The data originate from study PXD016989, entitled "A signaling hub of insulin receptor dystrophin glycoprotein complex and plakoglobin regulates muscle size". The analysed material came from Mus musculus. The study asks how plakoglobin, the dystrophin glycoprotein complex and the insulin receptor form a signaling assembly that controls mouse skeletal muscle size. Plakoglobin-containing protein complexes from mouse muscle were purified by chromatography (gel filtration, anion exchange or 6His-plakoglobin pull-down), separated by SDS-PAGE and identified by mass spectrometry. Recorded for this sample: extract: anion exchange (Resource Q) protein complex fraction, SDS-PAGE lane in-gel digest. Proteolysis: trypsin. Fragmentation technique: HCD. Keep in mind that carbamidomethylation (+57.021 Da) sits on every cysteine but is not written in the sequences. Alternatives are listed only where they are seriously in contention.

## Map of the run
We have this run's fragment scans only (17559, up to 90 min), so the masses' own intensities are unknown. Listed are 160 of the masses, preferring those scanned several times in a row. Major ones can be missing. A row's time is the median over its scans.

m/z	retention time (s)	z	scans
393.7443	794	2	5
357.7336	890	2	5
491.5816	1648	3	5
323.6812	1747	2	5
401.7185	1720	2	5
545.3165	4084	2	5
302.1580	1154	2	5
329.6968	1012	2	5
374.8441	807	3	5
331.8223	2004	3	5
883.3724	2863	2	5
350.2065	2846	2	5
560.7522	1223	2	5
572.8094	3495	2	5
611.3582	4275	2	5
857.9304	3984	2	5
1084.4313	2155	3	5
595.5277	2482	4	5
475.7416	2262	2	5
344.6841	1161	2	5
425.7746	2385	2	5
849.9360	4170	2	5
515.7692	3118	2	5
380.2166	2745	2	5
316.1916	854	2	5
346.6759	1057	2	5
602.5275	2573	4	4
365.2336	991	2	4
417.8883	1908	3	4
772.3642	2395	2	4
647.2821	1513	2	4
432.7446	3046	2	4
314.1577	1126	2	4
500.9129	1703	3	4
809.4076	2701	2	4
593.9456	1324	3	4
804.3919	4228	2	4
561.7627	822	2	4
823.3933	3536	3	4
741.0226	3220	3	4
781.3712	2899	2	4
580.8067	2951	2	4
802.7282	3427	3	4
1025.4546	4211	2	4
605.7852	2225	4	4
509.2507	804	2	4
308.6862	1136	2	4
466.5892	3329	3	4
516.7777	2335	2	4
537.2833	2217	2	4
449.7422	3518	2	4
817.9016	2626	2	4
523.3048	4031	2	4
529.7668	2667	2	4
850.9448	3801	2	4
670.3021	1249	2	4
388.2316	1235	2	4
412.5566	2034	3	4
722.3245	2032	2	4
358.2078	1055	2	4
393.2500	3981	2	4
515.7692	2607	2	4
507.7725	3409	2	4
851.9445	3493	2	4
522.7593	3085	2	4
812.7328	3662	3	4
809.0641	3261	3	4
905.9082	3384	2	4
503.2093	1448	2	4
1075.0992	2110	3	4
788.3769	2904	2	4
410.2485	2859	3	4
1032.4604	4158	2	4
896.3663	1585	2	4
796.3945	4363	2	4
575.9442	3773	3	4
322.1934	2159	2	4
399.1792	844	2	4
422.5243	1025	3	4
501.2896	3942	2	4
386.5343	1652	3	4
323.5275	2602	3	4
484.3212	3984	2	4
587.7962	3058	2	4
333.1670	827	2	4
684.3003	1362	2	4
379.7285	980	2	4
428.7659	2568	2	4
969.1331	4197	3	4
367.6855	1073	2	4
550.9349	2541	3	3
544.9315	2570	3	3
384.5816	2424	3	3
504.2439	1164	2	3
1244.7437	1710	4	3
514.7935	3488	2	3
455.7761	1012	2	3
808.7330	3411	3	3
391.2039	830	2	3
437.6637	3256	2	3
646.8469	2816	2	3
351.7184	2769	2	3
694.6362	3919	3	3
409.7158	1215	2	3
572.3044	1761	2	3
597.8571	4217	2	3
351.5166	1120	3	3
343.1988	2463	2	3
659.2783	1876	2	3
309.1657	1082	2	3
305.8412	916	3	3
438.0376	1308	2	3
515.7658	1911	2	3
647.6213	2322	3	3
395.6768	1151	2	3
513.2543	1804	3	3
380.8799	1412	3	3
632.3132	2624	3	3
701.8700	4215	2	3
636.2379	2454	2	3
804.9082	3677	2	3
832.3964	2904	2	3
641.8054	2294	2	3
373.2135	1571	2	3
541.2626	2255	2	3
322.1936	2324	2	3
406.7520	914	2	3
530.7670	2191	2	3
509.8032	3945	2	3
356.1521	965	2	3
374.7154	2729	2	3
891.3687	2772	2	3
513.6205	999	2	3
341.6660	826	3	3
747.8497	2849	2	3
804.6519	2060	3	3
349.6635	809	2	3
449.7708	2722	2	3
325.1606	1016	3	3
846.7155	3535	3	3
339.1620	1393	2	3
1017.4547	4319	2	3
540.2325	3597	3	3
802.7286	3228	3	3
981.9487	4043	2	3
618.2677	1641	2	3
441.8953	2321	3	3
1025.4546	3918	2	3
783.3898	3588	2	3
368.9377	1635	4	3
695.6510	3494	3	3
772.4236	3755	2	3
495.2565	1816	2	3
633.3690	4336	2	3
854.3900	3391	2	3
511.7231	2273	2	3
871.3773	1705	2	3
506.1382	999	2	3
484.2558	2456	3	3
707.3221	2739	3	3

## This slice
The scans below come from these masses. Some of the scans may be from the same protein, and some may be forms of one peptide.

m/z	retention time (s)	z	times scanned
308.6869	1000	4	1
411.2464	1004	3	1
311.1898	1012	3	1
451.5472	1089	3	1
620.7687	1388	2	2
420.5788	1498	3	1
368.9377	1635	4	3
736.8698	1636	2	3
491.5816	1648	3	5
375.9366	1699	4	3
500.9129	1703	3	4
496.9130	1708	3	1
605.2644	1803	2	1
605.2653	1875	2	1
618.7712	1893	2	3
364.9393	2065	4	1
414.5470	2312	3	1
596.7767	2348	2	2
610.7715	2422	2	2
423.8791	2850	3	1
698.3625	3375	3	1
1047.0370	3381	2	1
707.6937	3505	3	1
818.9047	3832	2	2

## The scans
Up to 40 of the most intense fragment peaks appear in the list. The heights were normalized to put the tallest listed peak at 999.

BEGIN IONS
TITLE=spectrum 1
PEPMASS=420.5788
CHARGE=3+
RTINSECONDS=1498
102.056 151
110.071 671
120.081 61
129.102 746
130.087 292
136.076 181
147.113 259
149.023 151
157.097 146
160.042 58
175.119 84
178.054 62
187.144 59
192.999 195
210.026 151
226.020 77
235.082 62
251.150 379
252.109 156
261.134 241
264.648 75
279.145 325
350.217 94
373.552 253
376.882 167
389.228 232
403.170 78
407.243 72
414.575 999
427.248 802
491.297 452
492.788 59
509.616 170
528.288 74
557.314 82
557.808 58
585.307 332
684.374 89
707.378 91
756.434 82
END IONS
Sequence: [Formyl]-LHKPPRVQEK (likely, 65%)
Protein: Alpha-actinin-3 (Actn3, O88990), if the peptide is right
Assignments: imm E (102.056) | imm H (110.071) | y1-H2O (129.102) | y1-NH3 (130.087) | y1 (147.113) | a2 (251.150) | b2-H2O (261.134) | b2 (279.145) | y9+++ (373.552) | b3-H2O (389.228) | b3 (407.243) | precursor-H2O+++ (414.575) | y7++ (427.248) | y8++ (491.297) | b8++ (492.788) | b9++ (557.314) | PPRVQE internal (707.378) | y6 (756.434)

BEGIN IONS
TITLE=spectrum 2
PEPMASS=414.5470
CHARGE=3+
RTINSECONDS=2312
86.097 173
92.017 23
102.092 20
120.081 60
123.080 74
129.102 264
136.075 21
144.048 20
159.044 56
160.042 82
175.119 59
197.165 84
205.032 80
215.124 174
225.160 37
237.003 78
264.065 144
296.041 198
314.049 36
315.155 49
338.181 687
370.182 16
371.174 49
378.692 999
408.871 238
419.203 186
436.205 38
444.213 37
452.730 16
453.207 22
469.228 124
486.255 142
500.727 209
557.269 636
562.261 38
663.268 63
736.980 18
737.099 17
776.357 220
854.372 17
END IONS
Sequence: KLEDFRDYR (near certain, 99%)
Protein: Alpha-actinin-3 (Actn3, O88990) (or a close relative)
Assignments: imm L/I (86.097) | imm F (120.081) | imm Y (136.075) | y1 (175.119) | b2-NH3 (225.160) | y2 (338.181) | y5-NH3++ (370.182) | y5++ (378.692) | precursor-NH3+++ (408.871) | DFR internal (419.203) | y6++ (436.205) | b7-NH3++ (444.213) | b7++ (452.730) | y3 (453.207) | b4-NH3 (469.228) | b4 (486.255) | y7++ (500.727) | y8++ (557.269) | y6-NH3 (854.372)

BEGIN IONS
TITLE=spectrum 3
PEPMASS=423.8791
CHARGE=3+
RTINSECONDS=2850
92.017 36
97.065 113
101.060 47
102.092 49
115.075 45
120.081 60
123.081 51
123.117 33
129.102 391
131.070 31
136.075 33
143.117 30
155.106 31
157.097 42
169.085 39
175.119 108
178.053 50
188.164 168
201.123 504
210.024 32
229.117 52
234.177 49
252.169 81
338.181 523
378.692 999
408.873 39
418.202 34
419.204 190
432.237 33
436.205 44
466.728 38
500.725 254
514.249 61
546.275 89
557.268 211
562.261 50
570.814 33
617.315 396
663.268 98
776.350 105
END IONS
Relative to scan 2, this peptide measures about 28.00 Da heavier. Recurring here: scan 2's y1, y2, y5++, y6++, y7++ and y8++. Moved by the same mass, divided by the ion's charge: scan 2's b4 to 514.249, b7++ to 466.728.
Sequence: [Formyl]-KLEDFRDYR (likely, 65%); or K[Formyl]LEDFRDYR (long shot, 20%)
The site of the modification is ambiguous.
Protein: Alpha-actinin-3 (Actn3, O88990) (or a close relative)
Assignments (first sequence): imm F (120.081) | a1 (129.102) | imm Y (136.075) | b1 (157.097) | y1 (175.119) | b2-H2O (252.169) | y2 (338.181) | y5++ (378.692) | precursor-NH3+++ (418.202) | DFR internal (419.204) | y6++ (436.205) | b7++ (466.728) | y7++ (500.725) | b4 (514.249) | y8++ (557.268)

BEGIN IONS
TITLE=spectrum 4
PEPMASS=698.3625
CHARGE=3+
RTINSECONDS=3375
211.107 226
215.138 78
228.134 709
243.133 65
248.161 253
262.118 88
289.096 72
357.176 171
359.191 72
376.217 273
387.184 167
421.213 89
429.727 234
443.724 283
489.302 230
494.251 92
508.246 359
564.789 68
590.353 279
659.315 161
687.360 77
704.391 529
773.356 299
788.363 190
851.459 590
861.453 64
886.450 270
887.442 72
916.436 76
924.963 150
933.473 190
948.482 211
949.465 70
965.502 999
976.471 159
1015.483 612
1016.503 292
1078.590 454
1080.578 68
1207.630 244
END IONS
Sequence: VQEKCQLEINFNTLQTK (near certain, 99%)
Protein: Alpha-actinin-3 (Actn3, O88990) (or a close relative)
Assignments: b2-NH3 (211.107) | TL internal (215.138) | b2 (228.134) | LE internal (243.133) | y2 (248.161) | NF internal (262.118) | CQ internal (289.096) | b3 (357.176) | y3-NH3 (359.191) | y3 (376.217) | b6++ (387.184) | b7++ (443.724) | y4 (489.302) | b8++ (508.246) | b9++ (564.789) | y5 (590.353) | y6-NH3 (687.360) | y6 (704.391) | b6 (773.356) | y7 (851.459) | b7 (886.450) | y15-NH3++ (924.963) | y15++ (933.473) | y8-NH3 (948.482) | y8 (965.502) | b8 (1015.483) | y9 (1078.590) | y10 (1207.630)

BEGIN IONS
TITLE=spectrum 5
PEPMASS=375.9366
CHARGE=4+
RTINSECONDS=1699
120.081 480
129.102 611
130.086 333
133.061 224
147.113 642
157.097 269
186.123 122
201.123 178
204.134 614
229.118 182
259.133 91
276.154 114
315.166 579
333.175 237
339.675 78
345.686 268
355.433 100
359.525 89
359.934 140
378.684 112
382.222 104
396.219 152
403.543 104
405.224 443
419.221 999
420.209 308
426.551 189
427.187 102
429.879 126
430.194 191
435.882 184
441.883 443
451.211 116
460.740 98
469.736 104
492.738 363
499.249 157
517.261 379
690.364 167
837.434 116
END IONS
Sequence: [Formyl]-LSHRPAFM[Oxidation]PSEGK (likely, 70%); or LS[Formyl]HRPAFM[Oxidation]PSEGK (long shot, 15%)
The site of the modification is ambiguous.
Protein: Alpha-actinin-3 (Actn3, O88990)
Assignments (first sequence): imm F (120.081) | y1-H2O (129.102) | y1-NH3 (130.086) | y1 (147.113) | y2-H2O (186.123) | a2 (201.123) | y2 (204.134) | b2 (229.118) | y5++ (259.133) | y3-H2O (315.166) | y3 (333.175) | b6++ (345.686) | precursor-CH4SO++++ (359.934) | b7++ (419.221) | y4 (420.209) | b8++ (492.738) | y5-H2O (499.249) | y5 (517.261) | b6 (690.364) | b7 (837.434)

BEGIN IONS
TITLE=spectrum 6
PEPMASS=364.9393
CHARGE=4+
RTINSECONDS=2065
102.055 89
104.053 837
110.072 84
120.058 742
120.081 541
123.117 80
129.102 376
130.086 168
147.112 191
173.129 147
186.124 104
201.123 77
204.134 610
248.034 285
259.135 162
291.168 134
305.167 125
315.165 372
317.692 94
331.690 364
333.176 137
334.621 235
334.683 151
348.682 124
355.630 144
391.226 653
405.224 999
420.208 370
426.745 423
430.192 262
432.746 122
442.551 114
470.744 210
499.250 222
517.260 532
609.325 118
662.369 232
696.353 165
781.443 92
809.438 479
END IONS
Sequence: LSHRPAFMPSEGK (near certain, 99%)
Protein: Alpha-actinin-3 (Actn3, O88990)
Assignments: imm E (102.055) | imm M (104.053) | imm H (110.072) | imm F (120.081) | y1-H2O (129.102) | y1-NH3 (130.086) | y1 (147.112) | a2 (173.129) | y2-H2O (186.124) | b2 (201.123) | y2 (204.134) | y5++ (259.135) | y3-H2O (315.165) | b6++ (331.690) | y3 (333.176) | b7++ (405.224) | y4 (420.208) | b8++ (470.744) | y5-H2O (499.250) | y5 (517.260) | b6 (662.369) | a7 (781.443) | b7 (809.438)

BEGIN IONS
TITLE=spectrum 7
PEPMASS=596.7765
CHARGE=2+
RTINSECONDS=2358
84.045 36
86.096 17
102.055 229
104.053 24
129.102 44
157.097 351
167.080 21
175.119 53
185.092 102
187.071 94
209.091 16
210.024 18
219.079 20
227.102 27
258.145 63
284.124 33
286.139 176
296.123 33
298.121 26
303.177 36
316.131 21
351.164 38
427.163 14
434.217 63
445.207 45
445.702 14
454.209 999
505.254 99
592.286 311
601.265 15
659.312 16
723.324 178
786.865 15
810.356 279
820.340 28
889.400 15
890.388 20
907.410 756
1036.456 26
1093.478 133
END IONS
Sequence: VGEPSMSAMQR (near certain, 99%)
Protein: Alpha-actinin-3 (Actn3, O88990)
Assignments: imm E-H2O (84.045) | imm E (102.055) | imm M (104.053) | a2 (129.102) | b2 (157.097) | PS-H2O internal (167.080) | y1 (175.119) | PS internal (185.092) | GE internal (187.071) | EP-H2O internal (209.091) | SM internal (219.079) | EP internal (227.102) | a3 (258.145) | GEP internal (284.124) | b3 (286.139) | PSM-H2O internal (298.121) | y2 (303.177) | PSM internal (316.131) | y3 (434.217) | y8-H2O++ (445.207) | y8++ (454.209) | y4 (505.254) | y5 (592.286) | b6 (601.265) | y6 (723.324) | y7 (810.356) | y8-H2O (889.400) | y8 (907.410) | y9 (1036.456) | y10 (1093.478)

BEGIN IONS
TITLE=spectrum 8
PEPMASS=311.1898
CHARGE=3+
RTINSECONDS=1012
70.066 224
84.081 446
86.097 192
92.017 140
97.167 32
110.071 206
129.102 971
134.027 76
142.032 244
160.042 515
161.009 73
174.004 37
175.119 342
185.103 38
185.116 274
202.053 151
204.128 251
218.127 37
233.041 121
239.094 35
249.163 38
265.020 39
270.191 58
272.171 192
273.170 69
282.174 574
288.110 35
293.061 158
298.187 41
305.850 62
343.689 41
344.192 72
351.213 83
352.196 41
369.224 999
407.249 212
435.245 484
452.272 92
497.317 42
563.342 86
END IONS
Sequence: [Formyl]-RLHKPPR (very likely, 85%)
Protein: Alpha-actinin-3 (Actn3, O88990)
Assignments: imm P (70.066) | imm K-NH3 (84.081) | imm L/I (86.097) | imm H (110.071) | y1 (175.119) | b1 (185.103) | y3++ (185.116) | b3++ (218.127) | y4++ (249.163) | a2 (270.191) | y2 (272.171) | b4-H2O++ (273.170) | b4++ (282.174) | b2 (298.187) | y3-H2O (351.213) | y3-NH3 (352.196) | y3 (369.224) | a3 (407.249) | b3 (435.245) | y4 (497.317) | b4 (563.342)

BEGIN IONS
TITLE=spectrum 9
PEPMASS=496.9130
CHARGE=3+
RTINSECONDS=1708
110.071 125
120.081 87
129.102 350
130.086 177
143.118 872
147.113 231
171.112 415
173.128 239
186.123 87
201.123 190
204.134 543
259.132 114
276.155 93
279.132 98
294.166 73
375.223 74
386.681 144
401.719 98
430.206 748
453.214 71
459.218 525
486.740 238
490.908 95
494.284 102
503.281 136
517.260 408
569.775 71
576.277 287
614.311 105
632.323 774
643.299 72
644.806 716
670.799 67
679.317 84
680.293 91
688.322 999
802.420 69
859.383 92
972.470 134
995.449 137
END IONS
Against scan 6, the neutral mass is about 31.99 Da heavier. The peaks in common include that scan's b2, y1, y2, y5 and y5++. Shifted by that mass, divided by the ion's charge: scan 6's b8++ to 486.740.
Sequence: LSHRPAFM[Dioxidation]PSEGK (very likely, 90%)
Protein: Alpha-actinin-3 (Actn3, O88990)
Assignments: imm H (110.071) | imm F (120.081) | y1-H2O (129.102) | y1-NH3 (130.086) | y1 (147.113) | a2 (173.128) | y2-H2O (186.123) | b2 (201.123) | y2 (204.134) | y5++ (259.132) | HR internal (294.166) | y11+++ (430.206) | y12+++ (459.218) | b8++ (486.740) | precursor-H2O+++ (490.908) | b4 (494.284) | y5 (517.260) | b10-H2O++ (569.775) | y10++ (576.277) | b11++ (643.299) | y11++ (644.806) | y12-H2O++ (679.317) | y6 (680.293) | y12++ (688.322) | b8 (972.470) | y9 (995.449)

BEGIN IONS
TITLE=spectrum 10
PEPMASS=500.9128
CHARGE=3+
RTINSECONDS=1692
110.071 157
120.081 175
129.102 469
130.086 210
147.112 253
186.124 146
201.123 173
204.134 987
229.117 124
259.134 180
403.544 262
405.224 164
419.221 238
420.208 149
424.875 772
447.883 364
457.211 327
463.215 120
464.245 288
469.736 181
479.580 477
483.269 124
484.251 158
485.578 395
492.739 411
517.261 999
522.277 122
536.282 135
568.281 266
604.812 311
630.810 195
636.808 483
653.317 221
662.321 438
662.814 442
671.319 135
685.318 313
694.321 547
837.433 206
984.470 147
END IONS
Relative to scan 6, the neutral mass is about 43.99 Da heavier. Shared peaks include that scan's y1, y2, y4, y5 and y5++. Moved by the same mass, divided by the ion's charge: that scan's b8++ to 492.739.
Sequence: LS[Formyl]HRPAFM[Oxidation]PSEGK (very likely, 85%)
Protein: Alpha-actinin-3 (Actn3, O88990)
Assignments: imm H (110.071) | imm F (120.081) | y1-H2O (129.102) | y1-NH3 (130.086) | y1 (147.112) | y2-H2O (186.124) | a2 (201.123) | y2 (204.134) | b2 (229.117) | y5++ (259.134) | b7++ (419.221) | y4 (420.208) | y11+++ (424.875) | y12+++ (463.215) | precursor-CH4SO+++ (479.580) | b8++ (492.739) | y5 (517.261) | b4 (522.277) | y10-CH4SO++ (536.282) | y10++ (568.281) | y11-CH4SO++ (604.812) | y11++ (636.808) | y12-CH4SO++ (662.321) | y12-H2O++ (685.318) | y12++ (694.321) | b7 (837.433) | b8 (984.470)

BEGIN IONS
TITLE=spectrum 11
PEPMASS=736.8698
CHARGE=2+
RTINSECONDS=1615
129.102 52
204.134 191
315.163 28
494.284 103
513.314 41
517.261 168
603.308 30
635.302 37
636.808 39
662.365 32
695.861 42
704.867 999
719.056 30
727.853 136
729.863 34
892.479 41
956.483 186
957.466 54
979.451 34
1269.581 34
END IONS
Compared with scan 6, the neutral mass is about 16.00 Da heavier. Shared peaks include that scan's b6, y2 and y5.
Sequence: LSHRPAFM[Oxidation]PSEGK (very likely, 90%)
Protein: Alpha-actinin-3 (Actn3, O88990)
Assignments: y1-H2O (129.102) | y2 (204.134) | y3-H2O (315.163) | b4 (494.284) | y5 (517.261) | b11++ (635.302) | y11++ (636.808) | b6 (662.365) | precursor-CH4SO++ (704.867) | precursor-H2O++ (727.853) | b8-CH4SO (892.479) | b8 (956.483) | y9 (979.451) | b11 (1269.581)

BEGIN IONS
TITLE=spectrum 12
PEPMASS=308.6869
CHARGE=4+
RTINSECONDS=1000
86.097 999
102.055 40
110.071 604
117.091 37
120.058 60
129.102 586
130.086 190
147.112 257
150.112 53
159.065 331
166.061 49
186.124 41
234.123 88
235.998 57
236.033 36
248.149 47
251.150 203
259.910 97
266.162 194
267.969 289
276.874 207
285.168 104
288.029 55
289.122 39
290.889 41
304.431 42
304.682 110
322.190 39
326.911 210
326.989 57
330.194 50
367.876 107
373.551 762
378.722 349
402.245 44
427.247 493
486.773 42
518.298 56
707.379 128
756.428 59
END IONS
Sequence: LHKPPRVQEK (near certain, 99%)
Protein: Alpha-actinin-3 (Actn3, O88990)
Assignments: imm L/I (86.097) | imm E (102.055) | imm H (110.071) | y1-H2O (129.102) | y1-NH3 (130.086) | y1 (147.112) | b2 (251.150) | HK internal (266.162) | y7+++ (285.168) | precursor-NH3++++ (304.431) | y5++ (330.194) | y9+++ (373.551) | y6++ (378.722) | y7++ (427.247) | PPRVQE internal (707.379) | y6 (756.428)

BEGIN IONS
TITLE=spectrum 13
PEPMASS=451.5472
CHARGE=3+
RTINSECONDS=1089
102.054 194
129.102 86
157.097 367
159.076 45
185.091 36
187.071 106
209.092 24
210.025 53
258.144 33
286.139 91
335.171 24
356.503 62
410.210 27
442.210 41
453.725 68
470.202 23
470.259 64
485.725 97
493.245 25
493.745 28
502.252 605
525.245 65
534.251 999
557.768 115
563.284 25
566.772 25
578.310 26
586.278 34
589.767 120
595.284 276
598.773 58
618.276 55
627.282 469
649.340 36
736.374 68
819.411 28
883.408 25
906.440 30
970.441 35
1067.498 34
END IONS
Compared with scan 7, this peptide measures about 160.08 Da heavier. The peaks in common include that scan's b2 and b3. Shifted by that mass, divided by the ion's charge: scan 7's y6 to 883.408 (y7 here), y7 to 970.441 (y8 here), y8 to 1067.498 (y9 here), y8++ to 534.251 (y9++ here).
Sequence: VGEPSM[Oxidation]SAM[Oxidation]QRK (near certain, 99%)
Protein: Alpha-actinin-3 (Actn3, O88990)
Assignments: imm E (102.054) | a2 (129.102) | b2 (157.097) | SA internal (159.076) | PS internal (185.091) | GE internal (187.071) | a3 (258.144) | b3 (286.139) | y9+++ (356.503) | y7-CH4SO++ (410.210) | y7++ (442.210) | y8-CH4SO++ (453.725) | y8++ (485.725) | y9-CH4SO++ (502.252) | y9-H2O++ (525.245) | y9++ (534.251) | y10-CH4SO++ (566.772) | y4 (578.310) | y10-H2O++ (589.767) | y11-CH4SO++ (595.284) | y10++ (598.773) | y11-H2O++ (618.276) | y11++ (627.282) | y5 (649.340) | y6 (736.374) | y7-CH4SO (819.411) | y7 (883.408) | y8-CH4SO (906.440) | y8 (970.441) | y9 (1067.498)

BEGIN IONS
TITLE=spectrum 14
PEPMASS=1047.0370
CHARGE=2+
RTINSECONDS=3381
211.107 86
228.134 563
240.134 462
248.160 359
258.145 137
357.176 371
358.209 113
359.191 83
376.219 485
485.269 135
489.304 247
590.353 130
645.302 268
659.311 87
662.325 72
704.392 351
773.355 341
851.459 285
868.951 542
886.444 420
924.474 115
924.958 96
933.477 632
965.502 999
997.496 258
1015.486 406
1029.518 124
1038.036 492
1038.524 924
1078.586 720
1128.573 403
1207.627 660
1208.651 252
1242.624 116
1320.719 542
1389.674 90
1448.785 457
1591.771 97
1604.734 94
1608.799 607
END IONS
Same neutral mass as scan 4, in a different charge state and at about the same time. The peaks in common include that scan's y4, y5, y6, y7, y8, y9, y10 and y15++.
Sequence: VQEKCQLEINFNTLQTK (near certain, 99%)
Protein: Alpha-actinin-3 (Actn3, O88990) (or a close relative)
Assignments: b2-NH3 (211.107) | b2 (228.134) | EK-H2O internal (240.134) | y2 (248.160) | EK internal (258.145) | b3 (357.176) | y3-H2O (358.209) | y3-NH3 (359.191) | y3 (376.219) | b4 (485.269) | y4 (489.304) | y5 (590.353) | b5 (645.302) | y6 (704.392) | b6 (773.355) | y7 (851.459) | y14++ (868.951) | b7 (886.444) | y15-H2O++ (924.474) | y15-NH3++ (924.958) | y15++ (933.477) | y8 (965.502) | y16++ (997.496) | b8 (1015.486) | precursor-H2O++ (1038.036) | precursor-NH3++ (1038.524) | y9 (1078.586) | b9 (1128.573) | y10 (1207.627) | b10 (1242.624) | y11 (1320.719) | b11 (1389.674) | y12 (1448.785) | y13-NH3 (1591.771) | y13 (1608.799)

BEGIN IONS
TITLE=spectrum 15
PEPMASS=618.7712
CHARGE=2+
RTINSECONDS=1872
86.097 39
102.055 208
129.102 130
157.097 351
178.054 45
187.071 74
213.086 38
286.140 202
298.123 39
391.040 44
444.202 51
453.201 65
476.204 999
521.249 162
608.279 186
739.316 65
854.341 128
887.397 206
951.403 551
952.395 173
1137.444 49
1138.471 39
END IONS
Relative to scan 7, the neutral mass is about 43.99 Da heavier. Recurring here: scan 7's b2 and b3. Moved by the same mass, divided by the ion's charge: that scan's y7 to 854.341, y8 to 951.403, y8++ to 476.204, y10 to 1137.444.
Sequence: VGEPS[Formyl]MSAM[Oxidation]QR (very likely, 90%)
Protein: Alpha-actinin-3 (Actn3, O88990)
Assignments: imm E (102.055) | a2 (129.102) | b2 (157.097) | GE internal (187.071) | PS[Formyl] internal (213.086) | b3 (286.140) | y8-CH4SO++ (444.202) | y8++ (476.204) | y4 (521.249) | y5 (608.279) | y6 (739.316) | y7 (854.341) | y8-CH4SO (887.397) | y8 (951.403) | y10 (1137.444)

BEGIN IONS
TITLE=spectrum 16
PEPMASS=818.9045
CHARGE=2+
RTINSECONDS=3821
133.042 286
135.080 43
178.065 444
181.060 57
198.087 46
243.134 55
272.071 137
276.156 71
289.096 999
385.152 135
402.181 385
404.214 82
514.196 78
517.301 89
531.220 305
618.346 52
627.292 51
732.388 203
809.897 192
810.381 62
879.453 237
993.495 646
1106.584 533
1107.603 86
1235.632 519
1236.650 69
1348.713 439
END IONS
Sequence: CQLEINFNTLQT[Formyl]K (very likely, 90%)
Protein: Alpha-actinin-3 (Actn3, O88990) (or a close relative)
Assignments: a1 (133.042) | LE internal (243.134) | b2-NH3 (272.071) | y2 (276.156) | b2 (289.096) | b3-NH3 (385.152) | b3 (402.181) | y3 (404.214) | b4-NH3 (514.196) | y4 (517.301) | b4 (531.220) | y5 (618.346) | y6 (732.388) | precursor-H2O++ (809.897) | y7 (879.453) | y8 (993.495) | y9 (1106.584) | y10 (1235.632) | y11 (1348.713)

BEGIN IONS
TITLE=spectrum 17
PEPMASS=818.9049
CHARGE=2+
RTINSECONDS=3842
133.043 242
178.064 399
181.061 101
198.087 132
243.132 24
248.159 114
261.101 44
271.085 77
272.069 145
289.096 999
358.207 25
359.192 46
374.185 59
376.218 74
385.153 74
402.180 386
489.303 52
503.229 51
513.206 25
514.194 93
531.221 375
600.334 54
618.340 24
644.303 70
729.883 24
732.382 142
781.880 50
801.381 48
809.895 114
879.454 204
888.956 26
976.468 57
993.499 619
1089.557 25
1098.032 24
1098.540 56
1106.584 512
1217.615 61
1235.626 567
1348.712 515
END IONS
The same precursor as scan 16 and at about the same time. A modification may sit on another residue here, which would move the fragments between the two sites. Recurring here: that scan's b4, y5, y6, y7, y8, y9, y10 and y11.
Sequence: CQLEINFNT[Formyl]LQTK (very likely, 90%)
Protein: Alpha-actinin-3 (Actn3, O88990) (or a close relative)
Assignments: a1 (133.043) | LE internal (243.132) | y2 (248.159) | a2 (261.101) | b2-H2O (271.085) | b2-NH3 (272.069) | b2 (289.096) | y3-H2O (358.207) | y3-NH3 (359.192) | a3 (374.185) | y3 (376.218) | b3-NH3 (385.153) | b3 (402.180) | y4 (489.303) | a4 (503.229) | b4-H2O (513.206) | b4-NH3 (514.194) | b4 (531.221) | y5-H2O (600.334) | y5 (618.340) | b5 (644.303) | y12-H2O++ (729.883) | y6 (732.382) | precursor-H2O++ (809.895) | y7 (879.454) | y8-NH3 (976.468) | y8 (993.499) | y9-NH3 (1089.557) | y9 (1106.584) | y10-H2O (1217.615) | y10 (1235.626) | y11 (1348.712)

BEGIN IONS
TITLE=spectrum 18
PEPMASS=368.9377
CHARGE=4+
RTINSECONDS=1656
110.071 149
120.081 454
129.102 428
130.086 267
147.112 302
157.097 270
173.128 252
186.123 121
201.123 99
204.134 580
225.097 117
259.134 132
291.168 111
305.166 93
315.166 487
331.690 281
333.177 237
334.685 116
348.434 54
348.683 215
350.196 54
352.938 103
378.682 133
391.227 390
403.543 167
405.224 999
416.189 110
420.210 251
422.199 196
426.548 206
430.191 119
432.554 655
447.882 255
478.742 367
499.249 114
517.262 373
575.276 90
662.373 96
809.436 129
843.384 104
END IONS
The same neutral mass as scan 11, in a different charge state. Recurring here: that scan's b6, y2 and y5.
Sequence: LSHRPAFM[Oxidation]PSEGK (near certain, 99%)
Protein: Alpha-actinin-3 (Actn3, O88990)
Assignments: imm H (110.071) | imm F (120.081) | y1-H2O (129.102) | y1-NH3 (130.086) | y1 (147.112) | a2 (173.128) | y2-H2O (186.123) | b2 (201.123) | y2 (204.134) | SH internal (225.097) | y5++ (259.134) | y3-H2O (315.166) | b6++ (331.690) | y3 (333.177) | precursor-CH4SO++++ (352.938) | b7++ (405.224) | y4 (420.210) | b8++ (478.742) | y5-H2O (499.249) | y5 (517.262) | b6 (662.373) | b7 (809.436)

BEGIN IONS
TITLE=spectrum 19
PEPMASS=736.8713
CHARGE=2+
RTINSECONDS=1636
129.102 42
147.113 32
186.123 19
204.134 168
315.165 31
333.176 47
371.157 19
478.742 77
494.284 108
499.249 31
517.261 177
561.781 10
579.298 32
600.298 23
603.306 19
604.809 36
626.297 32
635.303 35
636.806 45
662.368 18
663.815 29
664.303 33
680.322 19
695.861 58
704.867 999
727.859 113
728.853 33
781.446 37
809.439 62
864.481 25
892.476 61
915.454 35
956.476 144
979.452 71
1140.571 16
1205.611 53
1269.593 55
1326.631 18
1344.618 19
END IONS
The same precursor as scan 11 and at about the same time. Shared peaks include that scan's b6, b8, b11, b11++, y2, y5, y9 and y11++.
Sequence: LSHRPAFM[Oxidation]PSEGK (near certain, 99%)
Protein: Alpha-actinin-3 (Actn3, O88990)
Assignments: y1-H2O (129.102) | y1 (147.113) | y2-H2O (186.123) | y2 (204.134) | y3-H2O (315.165) | y3 (333.176) | PSEG internal (371.157) | b8++ (478.742) | b4 (494.284) | y5-H2O (499.249) | y5 (517.261) | b10-H2O++ (561.781) | y6-CH4SO (600.298) | y11-CH4SO++ (604.809) | b11-H2O++ (626.297) | b11++ (635.303) | y11++ (636.806) | b6 (662.368) | b12++ (663.815) | y6 (664.303) | y12++ (680.322) | precursor-CH4SO++ (704.867) | precursor-H2O++ (727.859) | a7 (781.446) | b7 (809.439) | b8-CH4SO (892.476) | y9-CH4SO (915.454) | b8 (956.476) | y9 (979.452) | b10 (1140.571) | b11-CH4SO (1205.611) | b11 (1269.593) | b12 (1326.631)

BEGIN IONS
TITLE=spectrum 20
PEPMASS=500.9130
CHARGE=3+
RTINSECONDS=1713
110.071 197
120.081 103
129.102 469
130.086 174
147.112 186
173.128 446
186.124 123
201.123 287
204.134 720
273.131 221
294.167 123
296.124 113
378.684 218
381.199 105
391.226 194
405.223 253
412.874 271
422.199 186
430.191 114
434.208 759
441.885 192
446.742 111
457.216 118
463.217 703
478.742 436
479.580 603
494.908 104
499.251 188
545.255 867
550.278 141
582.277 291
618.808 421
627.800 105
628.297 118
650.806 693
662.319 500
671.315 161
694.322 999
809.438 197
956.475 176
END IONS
Same precursor as scan 10 and at about the same time. A modification may sit on another residue here, which would move the fragments between the two sites. The peaks in common include scan 10's y1, y2, y12++ and y12+++.
Sequence: LSHRPAFM[Oxidation]PS[Formyl]EGK (very likely, 85%)
Protein: Alpha-actinin-3 (Actn3, O88990)
Assignments: imm H (110.071) | imm F (120.081) | y1-H2O (129.102) | y1-NH3 (130.086) | y1 (147.112) | a2 (173.128) | y2-H2O (186.124) | b2 (201.123) | y2 (204.134) | y5++ (273.131) | HR internal (294.167) | SHR internal (381.199) | b7++ (405.223) | y4-H2O (430.191) | y11+++ (434.208) | y12+++ (463.217) | b8++ (478.742) | precursor-CH4SO+++ (479.580) | precursor-H2O+++ (494.908) | y5 (545.255) | y10-CH4SO++ (550.278) | y10++ (582.277) | y11-CH4SO++ (618.808) | y6-CH4SO (628.297) | y11++ (650.806) | y12++ (694.322) | b7 (809.438) | b8 (956.475)

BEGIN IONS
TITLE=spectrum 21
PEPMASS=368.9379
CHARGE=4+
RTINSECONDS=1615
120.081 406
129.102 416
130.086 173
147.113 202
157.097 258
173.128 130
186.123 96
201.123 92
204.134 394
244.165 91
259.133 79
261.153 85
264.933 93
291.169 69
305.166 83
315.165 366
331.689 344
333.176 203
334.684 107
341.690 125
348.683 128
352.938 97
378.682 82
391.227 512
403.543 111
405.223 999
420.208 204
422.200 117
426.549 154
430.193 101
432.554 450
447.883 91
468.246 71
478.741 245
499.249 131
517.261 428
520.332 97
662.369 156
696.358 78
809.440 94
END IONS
The same precursor as scan 18. Shared peaks include scan 18's b7++, b8++, y1, y2, y3, y4, y5 and y5++.
Sequence: LSHRPAFM[Oxidation]PSEGK (near certain, 99%)
Protein: Alpha-actinin-3 (Actn3, O88990)
Assignments: imm F (120.081) | y1-H2O (129.102) | y1-NH3 (130.086) | y1 (147.113) | a2 (173.128) | y2-H2O (186.123) | b2 (201.123) | y2 (204.134) | y5++ (259.133) | y3-H2O (315.165) | b6++ (331.689) | y3 (333.176) | precursor-CH4SO++++ (352.938) | b7++ (405.223) | y4 (420.208) | b8++ (478.741) | y5-H2O (499.249) | y5 (517.261) | b6 (662.369) | b7 (809.440)

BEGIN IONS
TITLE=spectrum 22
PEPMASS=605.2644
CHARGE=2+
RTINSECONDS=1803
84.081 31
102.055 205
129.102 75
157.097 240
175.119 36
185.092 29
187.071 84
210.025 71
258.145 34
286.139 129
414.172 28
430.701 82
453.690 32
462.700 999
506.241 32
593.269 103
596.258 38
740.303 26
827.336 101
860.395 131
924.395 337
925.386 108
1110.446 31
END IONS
Compared with scan 7, this peptide measures about 16.98 Da heavier. Recurring here: that scan's b2, b3 and y1. Shifted by that mass, divided by the ion's charge: scan 7's y6 to 740.303, y7 to 827.336, y8 to 924.395, y8++ to 462.700, y10 to 1110.446.
Sequence: VGEPSM[Oxidation]SAMQ[Deamidated]R (very likely, 95%)
Protein: Alpha-actinin-3 (Actn3, O88990)
Assignments: imm E (102.055) | a2 (129.102) | b2 (157.097) | y1 (175.119) | PS internal (185.092) | GE internal (187.071) | a3 (258.145) | b3 (286.139) | y7++ (414.172) | y8-CH4SO++ (430.701) | y8-H2O++ (453.690) | y8++ (462.700) | y4 (506.241) | y5 (593.269) | precursor-H2O++ (596.258) | y6 (740.303) | y7 (827.336) | y8-CH4SO (860.395) | y8 (924.395) | y10 (1110.446)

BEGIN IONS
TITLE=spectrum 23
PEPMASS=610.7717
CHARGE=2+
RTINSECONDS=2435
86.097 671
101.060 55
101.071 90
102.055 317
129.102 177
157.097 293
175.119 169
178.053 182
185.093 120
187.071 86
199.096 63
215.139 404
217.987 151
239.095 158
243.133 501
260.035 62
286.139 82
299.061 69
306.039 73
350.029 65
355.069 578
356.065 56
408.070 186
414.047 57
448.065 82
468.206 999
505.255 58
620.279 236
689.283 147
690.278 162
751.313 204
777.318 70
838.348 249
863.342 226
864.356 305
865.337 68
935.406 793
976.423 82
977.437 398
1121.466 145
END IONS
Compared with scan 15, the neutral mass is about 16.00 Da lighter. Recurring here: scan 15's b2 and b3. Moved by the same mass, divided by the ion's charge: scan 15's y4 to 505.255, y7 to 838.348, y8 to 935.406, y8++ to 468.206, y10 to 1121.466.
Sequence: VGEPSMS[Formyl]AMQR (very likely, 90%)
Protein: Alpha-actinin-3 (Actn3, O88990)
Assignments: imm Q (101.071) | imm E (102.055) | a2 (129.102) | b2 (157.097) | y1 (175.119) | b3 (286.139) | y8++ (468.206) | y4 (505.255) | y5 (620.279) | y6 (751.313) | y7 (838.348) | y8 (935.406) | y10 (1121.466)

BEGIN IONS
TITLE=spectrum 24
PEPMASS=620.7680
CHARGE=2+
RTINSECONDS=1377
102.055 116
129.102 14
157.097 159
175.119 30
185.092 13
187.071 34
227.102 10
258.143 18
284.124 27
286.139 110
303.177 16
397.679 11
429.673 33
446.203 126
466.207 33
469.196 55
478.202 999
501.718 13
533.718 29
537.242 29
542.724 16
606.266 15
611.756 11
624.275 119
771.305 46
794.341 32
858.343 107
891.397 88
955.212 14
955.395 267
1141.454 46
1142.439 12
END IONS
Compared with scan 15, the neutral mass is about 3.99 Da heavier. The peaks in common include that scan's b2 and b3. Moved by the same mass, divided by the ion's charge: scan 15's y7 to 858.343, y8 to 955.395, y8++ to 478.202, y10 to 1141.454.
Sequence: VGEPSM[Oxidation]SAM[Dioxidation]QR (very likely, 90%)
Protein: Alpha-actinin-3 (Actn3, O88990)
Assignments: imm E (102.055) | a2 (129.102) | b2 (157.097) | y1 (175.119) | PS internal (185.092) | GE internal (187.071) | EP internal (227.102) | a3 (258.143) | GEP internal (284.124) | b3 (286.139) | y2 (303.177) | y7-CH4SO++ (397.679) | y7++ (429.673) | y8-CH4SO++ (446.203) | y3 (466.207) | y8-H2O++ (469.196) | y8++ (478.202) | y9-H2O++ (533.718) | y4 (537.242) | y9++ (542.724) | y5-H2O (606.266) | precursor-H2O++ (611.756) | y5 (624.275) | y6 (771.305) | y7-CH4SO (794.341) | y7 (858.343) | y8-CH4SO (891.397) | y8 (955.395) | y10 (1141.454)

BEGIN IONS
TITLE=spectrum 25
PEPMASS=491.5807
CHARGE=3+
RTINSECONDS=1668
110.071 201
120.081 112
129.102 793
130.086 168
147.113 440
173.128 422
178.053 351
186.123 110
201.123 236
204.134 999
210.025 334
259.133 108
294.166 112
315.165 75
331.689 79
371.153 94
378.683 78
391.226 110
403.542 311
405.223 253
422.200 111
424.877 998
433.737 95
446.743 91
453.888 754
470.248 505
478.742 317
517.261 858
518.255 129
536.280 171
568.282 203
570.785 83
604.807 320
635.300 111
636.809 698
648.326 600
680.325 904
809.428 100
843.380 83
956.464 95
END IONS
The same neutral mass as scan 18, at another charge and at about the same time. The peaks in common include that scan's b6++, b7, b7++, b8++, y1, y2, y5 and y5++.
Sequence: LSHRPAFM[Oxidation]PSEGK (near certain, 99%)
Protein: Alpha-actinin-3 (Actn3, O88990)
Assignments: imm H (110.071) | imm F (120.081) | y1-H2O (129.102) | y1-NH3 (130.086) | y1 (147.113) | a2 (173.128) | y2-H2O (186.123) | b2 (201.123) | y2 (204.134) | y5++ (259.133) | HR internal (294.166) | y3-H2O (315.165) | b6++ (331.689) | PSEG internal (371.153) | b7++ (405.223) | y11+++ (424.877) | y12+++ (453.888) | precursor-CH4SO+++ (470.248) | b8++ (478.742) | y5 (517.261) | b9-H2O++ (518.255) | y10-CH4SO++ (536.280) | y10++ (568.282) | b10++ (570.785) | y11-CH4SO++ (604.807) | b11++ (635.300) | y11++ (636.809) | y12-CH4SO++ (648.326) | y12++ (680.325) | b7 (809.428) | b8 (956.464)

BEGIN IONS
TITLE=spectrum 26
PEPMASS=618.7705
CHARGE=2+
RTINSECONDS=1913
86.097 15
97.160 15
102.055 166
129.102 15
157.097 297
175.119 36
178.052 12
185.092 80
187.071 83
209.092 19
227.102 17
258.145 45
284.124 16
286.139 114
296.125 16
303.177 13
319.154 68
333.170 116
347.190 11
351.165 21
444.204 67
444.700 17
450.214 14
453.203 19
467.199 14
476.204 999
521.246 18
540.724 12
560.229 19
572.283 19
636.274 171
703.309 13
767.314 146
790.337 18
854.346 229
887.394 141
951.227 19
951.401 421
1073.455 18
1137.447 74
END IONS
The same precursor as scan 15. A modification may sit on another residue here, which would move the fragments between the two sites. Recurring here: that scan's b2, b3, y4, y7, y8 and y8++.
Sequence: VGEPSMS[Formyl]AM[Oxidation]QR (very likely, 90%)
Protein: Alpha-actinin-3 (Actn3, O88990)
Assignments: imm E (102.055) | a2 (129.102) | b2 (157.097) | y1 (175.119) | PS internal (185.092) | GE internal (187.071) | EP-H2O internal (209.092) | EP internal (227.102) | a3 (258.145) | GEP internal (284.124) | b3 (286.139) | y2 (303.177) | y8-CH4SO++ (444.204) | y3 (450.214) | y8-H2O++ (467.199) | y8++ (476.204) | y4 (521.246) | y9++ (540.724) | y10-H2O++ (560.229) | y5 (636.274) | y6 (767.314) | y7 (854.346) | y8 (951.401)

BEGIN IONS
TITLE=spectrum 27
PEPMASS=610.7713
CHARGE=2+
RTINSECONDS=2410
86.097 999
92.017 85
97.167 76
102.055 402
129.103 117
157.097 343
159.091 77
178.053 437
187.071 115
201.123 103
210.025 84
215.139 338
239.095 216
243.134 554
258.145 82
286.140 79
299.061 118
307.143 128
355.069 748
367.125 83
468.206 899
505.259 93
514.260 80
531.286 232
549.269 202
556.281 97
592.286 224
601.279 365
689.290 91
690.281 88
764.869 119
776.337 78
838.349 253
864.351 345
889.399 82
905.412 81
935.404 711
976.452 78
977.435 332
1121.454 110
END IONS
Same precursor as scan 23 and at about the same time. A modification may sit on another residue here, which would move the fragments between the two sites. The peaks in common include that scan's b2, b3, y4, y7, y8, y8++ and y10.
Sequence: VGEPS[Formyl]MSAMQR (very likely, 85%)
Protein: Alpha-actinin-3 (Actn3, O88990)
Assignments: imm E (102.055) | a2 (129.103) | b2 (157.097) | a3 (258.145) | b3 (286.140) | y8++ (468.206) | y4 (505.259) | y5 (592.286) | y7 (838.349) | y8 (935.404) | y10 (1121.454)

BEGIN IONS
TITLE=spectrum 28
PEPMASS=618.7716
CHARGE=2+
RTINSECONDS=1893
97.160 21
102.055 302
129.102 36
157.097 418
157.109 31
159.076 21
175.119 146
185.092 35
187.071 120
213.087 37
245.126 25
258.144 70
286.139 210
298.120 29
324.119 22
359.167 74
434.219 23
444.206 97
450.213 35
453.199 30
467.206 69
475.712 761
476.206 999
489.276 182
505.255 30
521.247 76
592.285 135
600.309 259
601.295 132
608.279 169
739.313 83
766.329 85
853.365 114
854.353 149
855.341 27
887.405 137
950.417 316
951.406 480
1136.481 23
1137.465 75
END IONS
The same precursor as scan 15 and at about the same time. Shared peaks include scan 15's b3, y4, y5, y6, y7, y8, y8++ and y10.
Sequence: VGEPS[Formyl]MSAM[Oxidation]QR (toss-up, 55%); or VGEPS[Formyl]M[Oxidation]SAMQR (long shot, 35%)
The site of the modification is ambiguous.
Protein: Alpha-actinin-3 (Actn3, O88990)
Assignments (first sequence): imm E (102.055) | a2 (129.102) | b2 (157.097) | y1-H2O (157.109) | SA internal (159.076) | y1 (175.119) | PS[Formyl]-CO internal (185.092) | GE internal (187.071) | PS[Formyl] internal (213.087) | a3 (258.144) | b3 (286.139) | y8-CH4SO++ (444.206) | y3 (450.213) | y8-H2O++ (467.206) | y8++ (476.206) | y4 (521.247) | y5 (608.279) | y6 (739.313) | y7 (854.353) | y8-CH4SO (887.405) | y8 (951.406) | y10 (1137.465)

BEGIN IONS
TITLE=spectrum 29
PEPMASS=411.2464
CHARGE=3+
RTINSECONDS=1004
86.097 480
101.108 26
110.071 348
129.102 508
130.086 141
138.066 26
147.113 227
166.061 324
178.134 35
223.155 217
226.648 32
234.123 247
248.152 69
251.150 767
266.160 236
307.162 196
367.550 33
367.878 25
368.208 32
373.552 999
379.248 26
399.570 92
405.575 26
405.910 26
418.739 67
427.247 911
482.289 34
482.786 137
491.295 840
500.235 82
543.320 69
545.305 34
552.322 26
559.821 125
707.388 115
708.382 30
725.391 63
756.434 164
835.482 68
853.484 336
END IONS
Same neutral mass as scan 12, at another charge and at about the same time. The peaks in common include scan 12's b2, y1, y6, y7++ and y9+++.
Sequence: LHKPPRVQEK (near certain, 99%)
Protein: Alpha-actinin-3 (Actn3, O88990)
Assignments: imm L/I (86.097) | imm K (101.108) | imm H (110.071) | y1-H2O (129.102) | y1-NH3 (130.086) | y1 (147.113) | a2 (223.155) | b2 (251.150) | HK internal (266.160) | y9+++ (373.552) | b3 (379.248) | precursor-NH3+++ (405.575) | precursor-NH3+++ M+1 (405.910) | y7-NH3++ (418.739) | y7++ (427.247) | y8-H2O++ (482.289) | y8-NH3++ (482.786) | y8++ (491.295) | y9++ (559.821) | PPRVQE internal (707.388) | y6 (756.434) | y7-H2O (835.482) | y7 (853.484)

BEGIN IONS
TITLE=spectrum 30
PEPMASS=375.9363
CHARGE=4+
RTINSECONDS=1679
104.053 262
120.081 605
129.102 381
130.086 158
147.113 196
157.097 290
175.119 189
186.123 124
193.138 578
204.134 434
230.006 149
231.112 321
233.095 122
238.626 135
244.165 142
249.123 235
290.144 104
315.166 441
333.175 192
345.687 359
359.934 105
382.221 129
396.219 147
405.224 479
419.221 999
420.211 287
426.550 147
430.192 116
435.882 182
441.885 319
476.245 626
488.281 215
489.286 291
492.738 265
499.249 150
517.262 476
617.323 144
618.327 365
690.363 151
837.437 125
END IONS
Same neutral mass as scan 10, in a different charge state and at about the same time. A modification may sit on another residue here, which would move the fragments between the two sites. Recurring here: scan 10's b7, b7++, b8++, y1, y2, y4 and y5.
Sequence: [Formyl]-LSHRPAFM[Oxidation]PSEGK (toss-up, 60%); or LS[Formyl]HRPAFM[Oxidation]PSEGK (long shot, 20%)
The site of the modification is ambiguous.
Protein: Alpha-actinin-3 (Actn3, O88990)
Assignments (first sequence): imm M (104.053) | imm F (120.081) | y1-H2O (129.102) | y1-NH3 (130.086) | y1 (147.113) | y2-H2O (186.123) | y2 (204.134) | y3-H2O (315.166) | y3 (333.175) | b6++ (345.687) | precursor-CH4SO++++ (359.934) | b7++ (419.221) | y4 (420.211) | b8++ (492.738) | y5-H2O (499.249) | y5 (517.262) | b6 (690.363) | b7 (837.437)

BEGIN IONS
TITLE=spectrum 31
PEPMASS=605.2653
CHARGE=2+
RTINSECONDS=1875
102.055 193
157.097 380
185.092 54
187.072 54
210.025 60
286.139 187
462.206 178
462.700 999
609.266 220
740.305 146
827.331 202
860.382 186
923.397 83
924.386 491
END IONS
Same precursor as scan 22. A modification may sit on another residue here, which would move the fragments between the two sites. Recurring here: that scan's b2, b3, y6, y7, y8 and y8++.
Sequence: VGEPSMSAM[Oxidation]Q[Deamidated]R (very likely, 95%)
Protein: Alpha-actinin-3 (Actn3, O88990)
Assignments: imm E (102.055) | b2 (157.097) | PS internal (185.092) | GE internal (187.072) | b3 (286.139) | y8++ (462.700) | y5 (609.266) | y6 (740.305) | y7 (827.331) | y8 (924.386)

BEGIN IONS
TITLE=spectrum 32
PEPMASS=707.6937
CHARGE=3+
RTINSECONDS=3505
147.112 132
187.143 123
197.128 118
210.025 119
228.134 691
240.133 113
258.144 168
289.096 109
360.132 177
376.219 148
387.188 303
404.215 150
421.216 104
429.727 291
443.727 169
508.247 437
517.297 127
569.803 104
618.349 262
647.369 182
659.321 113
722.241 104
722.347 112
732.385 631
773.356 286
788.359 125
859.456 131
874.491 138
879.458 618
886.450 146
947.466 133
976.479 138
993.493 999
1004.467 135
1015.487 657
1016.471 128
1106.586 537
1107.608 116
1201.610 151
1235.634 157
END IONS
Relative to scan 4, the neutral mass is about 27.99 Da heavier. Shared peaks include that scan's b2, b6, b6++, b7, b7++, b8 and b8++. Shifted by that mass: that scan's y3 to 404.215, y4 to 517.297, y5 to 618.349, y6 to 732.385, y7 to 879.458.
Sequence: VQEKCQLEINFNTLQT[Formyl]K (very likely, 85%)
Protein: Alpha-actinin-3 (Actn3, O88990) (or a close relative)
Assignments: y1 (147.112) | b2 (228.134) | y2-H2O (258.144) | CQ internal (289.096) | b6++ (387.188) | y3 (404.215) | b7++ (443.727) | b8++ (508.247) | y4 (517.297) | y5 (618.349) | y6 (732.385) | b6 (773.356) | y7 (879.458) | b7 (886.450) | y15++ (947.466) | y8-NH3 (976.479) | y8 (993.493) | b8 (1015.487) | y9 (1106.586) | y10 (1235.634)

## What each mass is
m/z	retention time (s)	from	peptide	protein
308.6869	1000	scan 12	LHKPPRVQEK	Actn3
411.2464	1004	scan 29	LHKPPRVQEK	Actn3
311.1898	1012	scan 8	[Formyl]-RLHKPPR	Actn3
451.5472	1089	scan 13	VGEPSM[Oxidation]SAM[Oxidation]QRK	Actn3
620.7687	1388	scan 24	VGEPSM[Oxidation]SAM[Dioxidation]QR	Actn3
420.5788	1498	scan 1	[Formyl]-LHKPPRVQEK (uncertain)	Actn3, if the peptide is right
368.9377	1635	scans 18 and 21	LSHRPAFM[Oxidation]PSEGK	Actn3
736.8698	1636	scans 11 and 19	LSHRPAFM[Oxidation]PSEGK	Actn3
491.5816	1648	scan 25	LSHRPAFM[Oxidation]PSEGK	Actn3
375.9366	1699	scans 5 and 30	[Formyl]-LSHRPAFM[Oxidation]PSEGK (site uncertain)	Actn3
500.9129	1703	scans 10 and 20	LS[Formyl]HRPAFM[Oxidation]PSEGK	Actn3
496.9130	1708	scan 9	LSHRPAFM[Dioxidation]PSEGK	Actn3
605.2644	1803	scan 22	VGEPSM[Oxidation]SAMQ[Deamidated]R	Actn3
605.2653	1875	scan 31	VGEPSMSAM[Oxidation]Q[Deamidated]R	Actn3
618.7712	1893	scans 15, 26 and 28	VGEPSMS[Formyl]AM[Oxidation]QR	Actn3
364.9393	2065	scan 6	LSHRPAFMPSEGK	Actn3
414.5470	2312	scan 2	KLEDFRDYR	Actn3 (or a close relative)
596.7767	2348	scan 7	VGEPSMSAMQR	Actn3
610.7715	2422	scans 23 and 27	VGEPSMS[Formyl]AMQR	Actn3
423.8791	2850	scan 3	[Formyl]-KLEDFRDYR (site uncertain)	Actn3 (or a close relative)
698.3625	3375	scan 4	VQEKCQLEINFNTLQTK	Actn3 (or a close relative)
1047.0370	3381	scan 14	VQEKCQLEINFNTLQTK	Actn3 (or a close relative)
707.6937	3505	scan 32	VQEKCQLEINFNTLQT[Formyl]K	Actn3 (or a close relative)
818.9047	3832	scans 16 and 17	CQLEINFNT[Formyl]LQTK	Actn3 (or a close relative)

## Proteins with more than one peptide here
- Scans 2, 3, 4, 5, 6, 7, 8, 9, 10, 11, 12, 13, 14, 15, 16, 17, 18, 19, 20, 21, 22, 23, 24, 25, 26, 27, 28, 29, 30, 31 and 32: 8 peptides of Alpha-actinin-3 (Actn3, O88990). These scans cover residues 314-357 and 360-372 of its 900 residues. 3 of the peptides could also come from a close relative. Scan 1 may belong here too.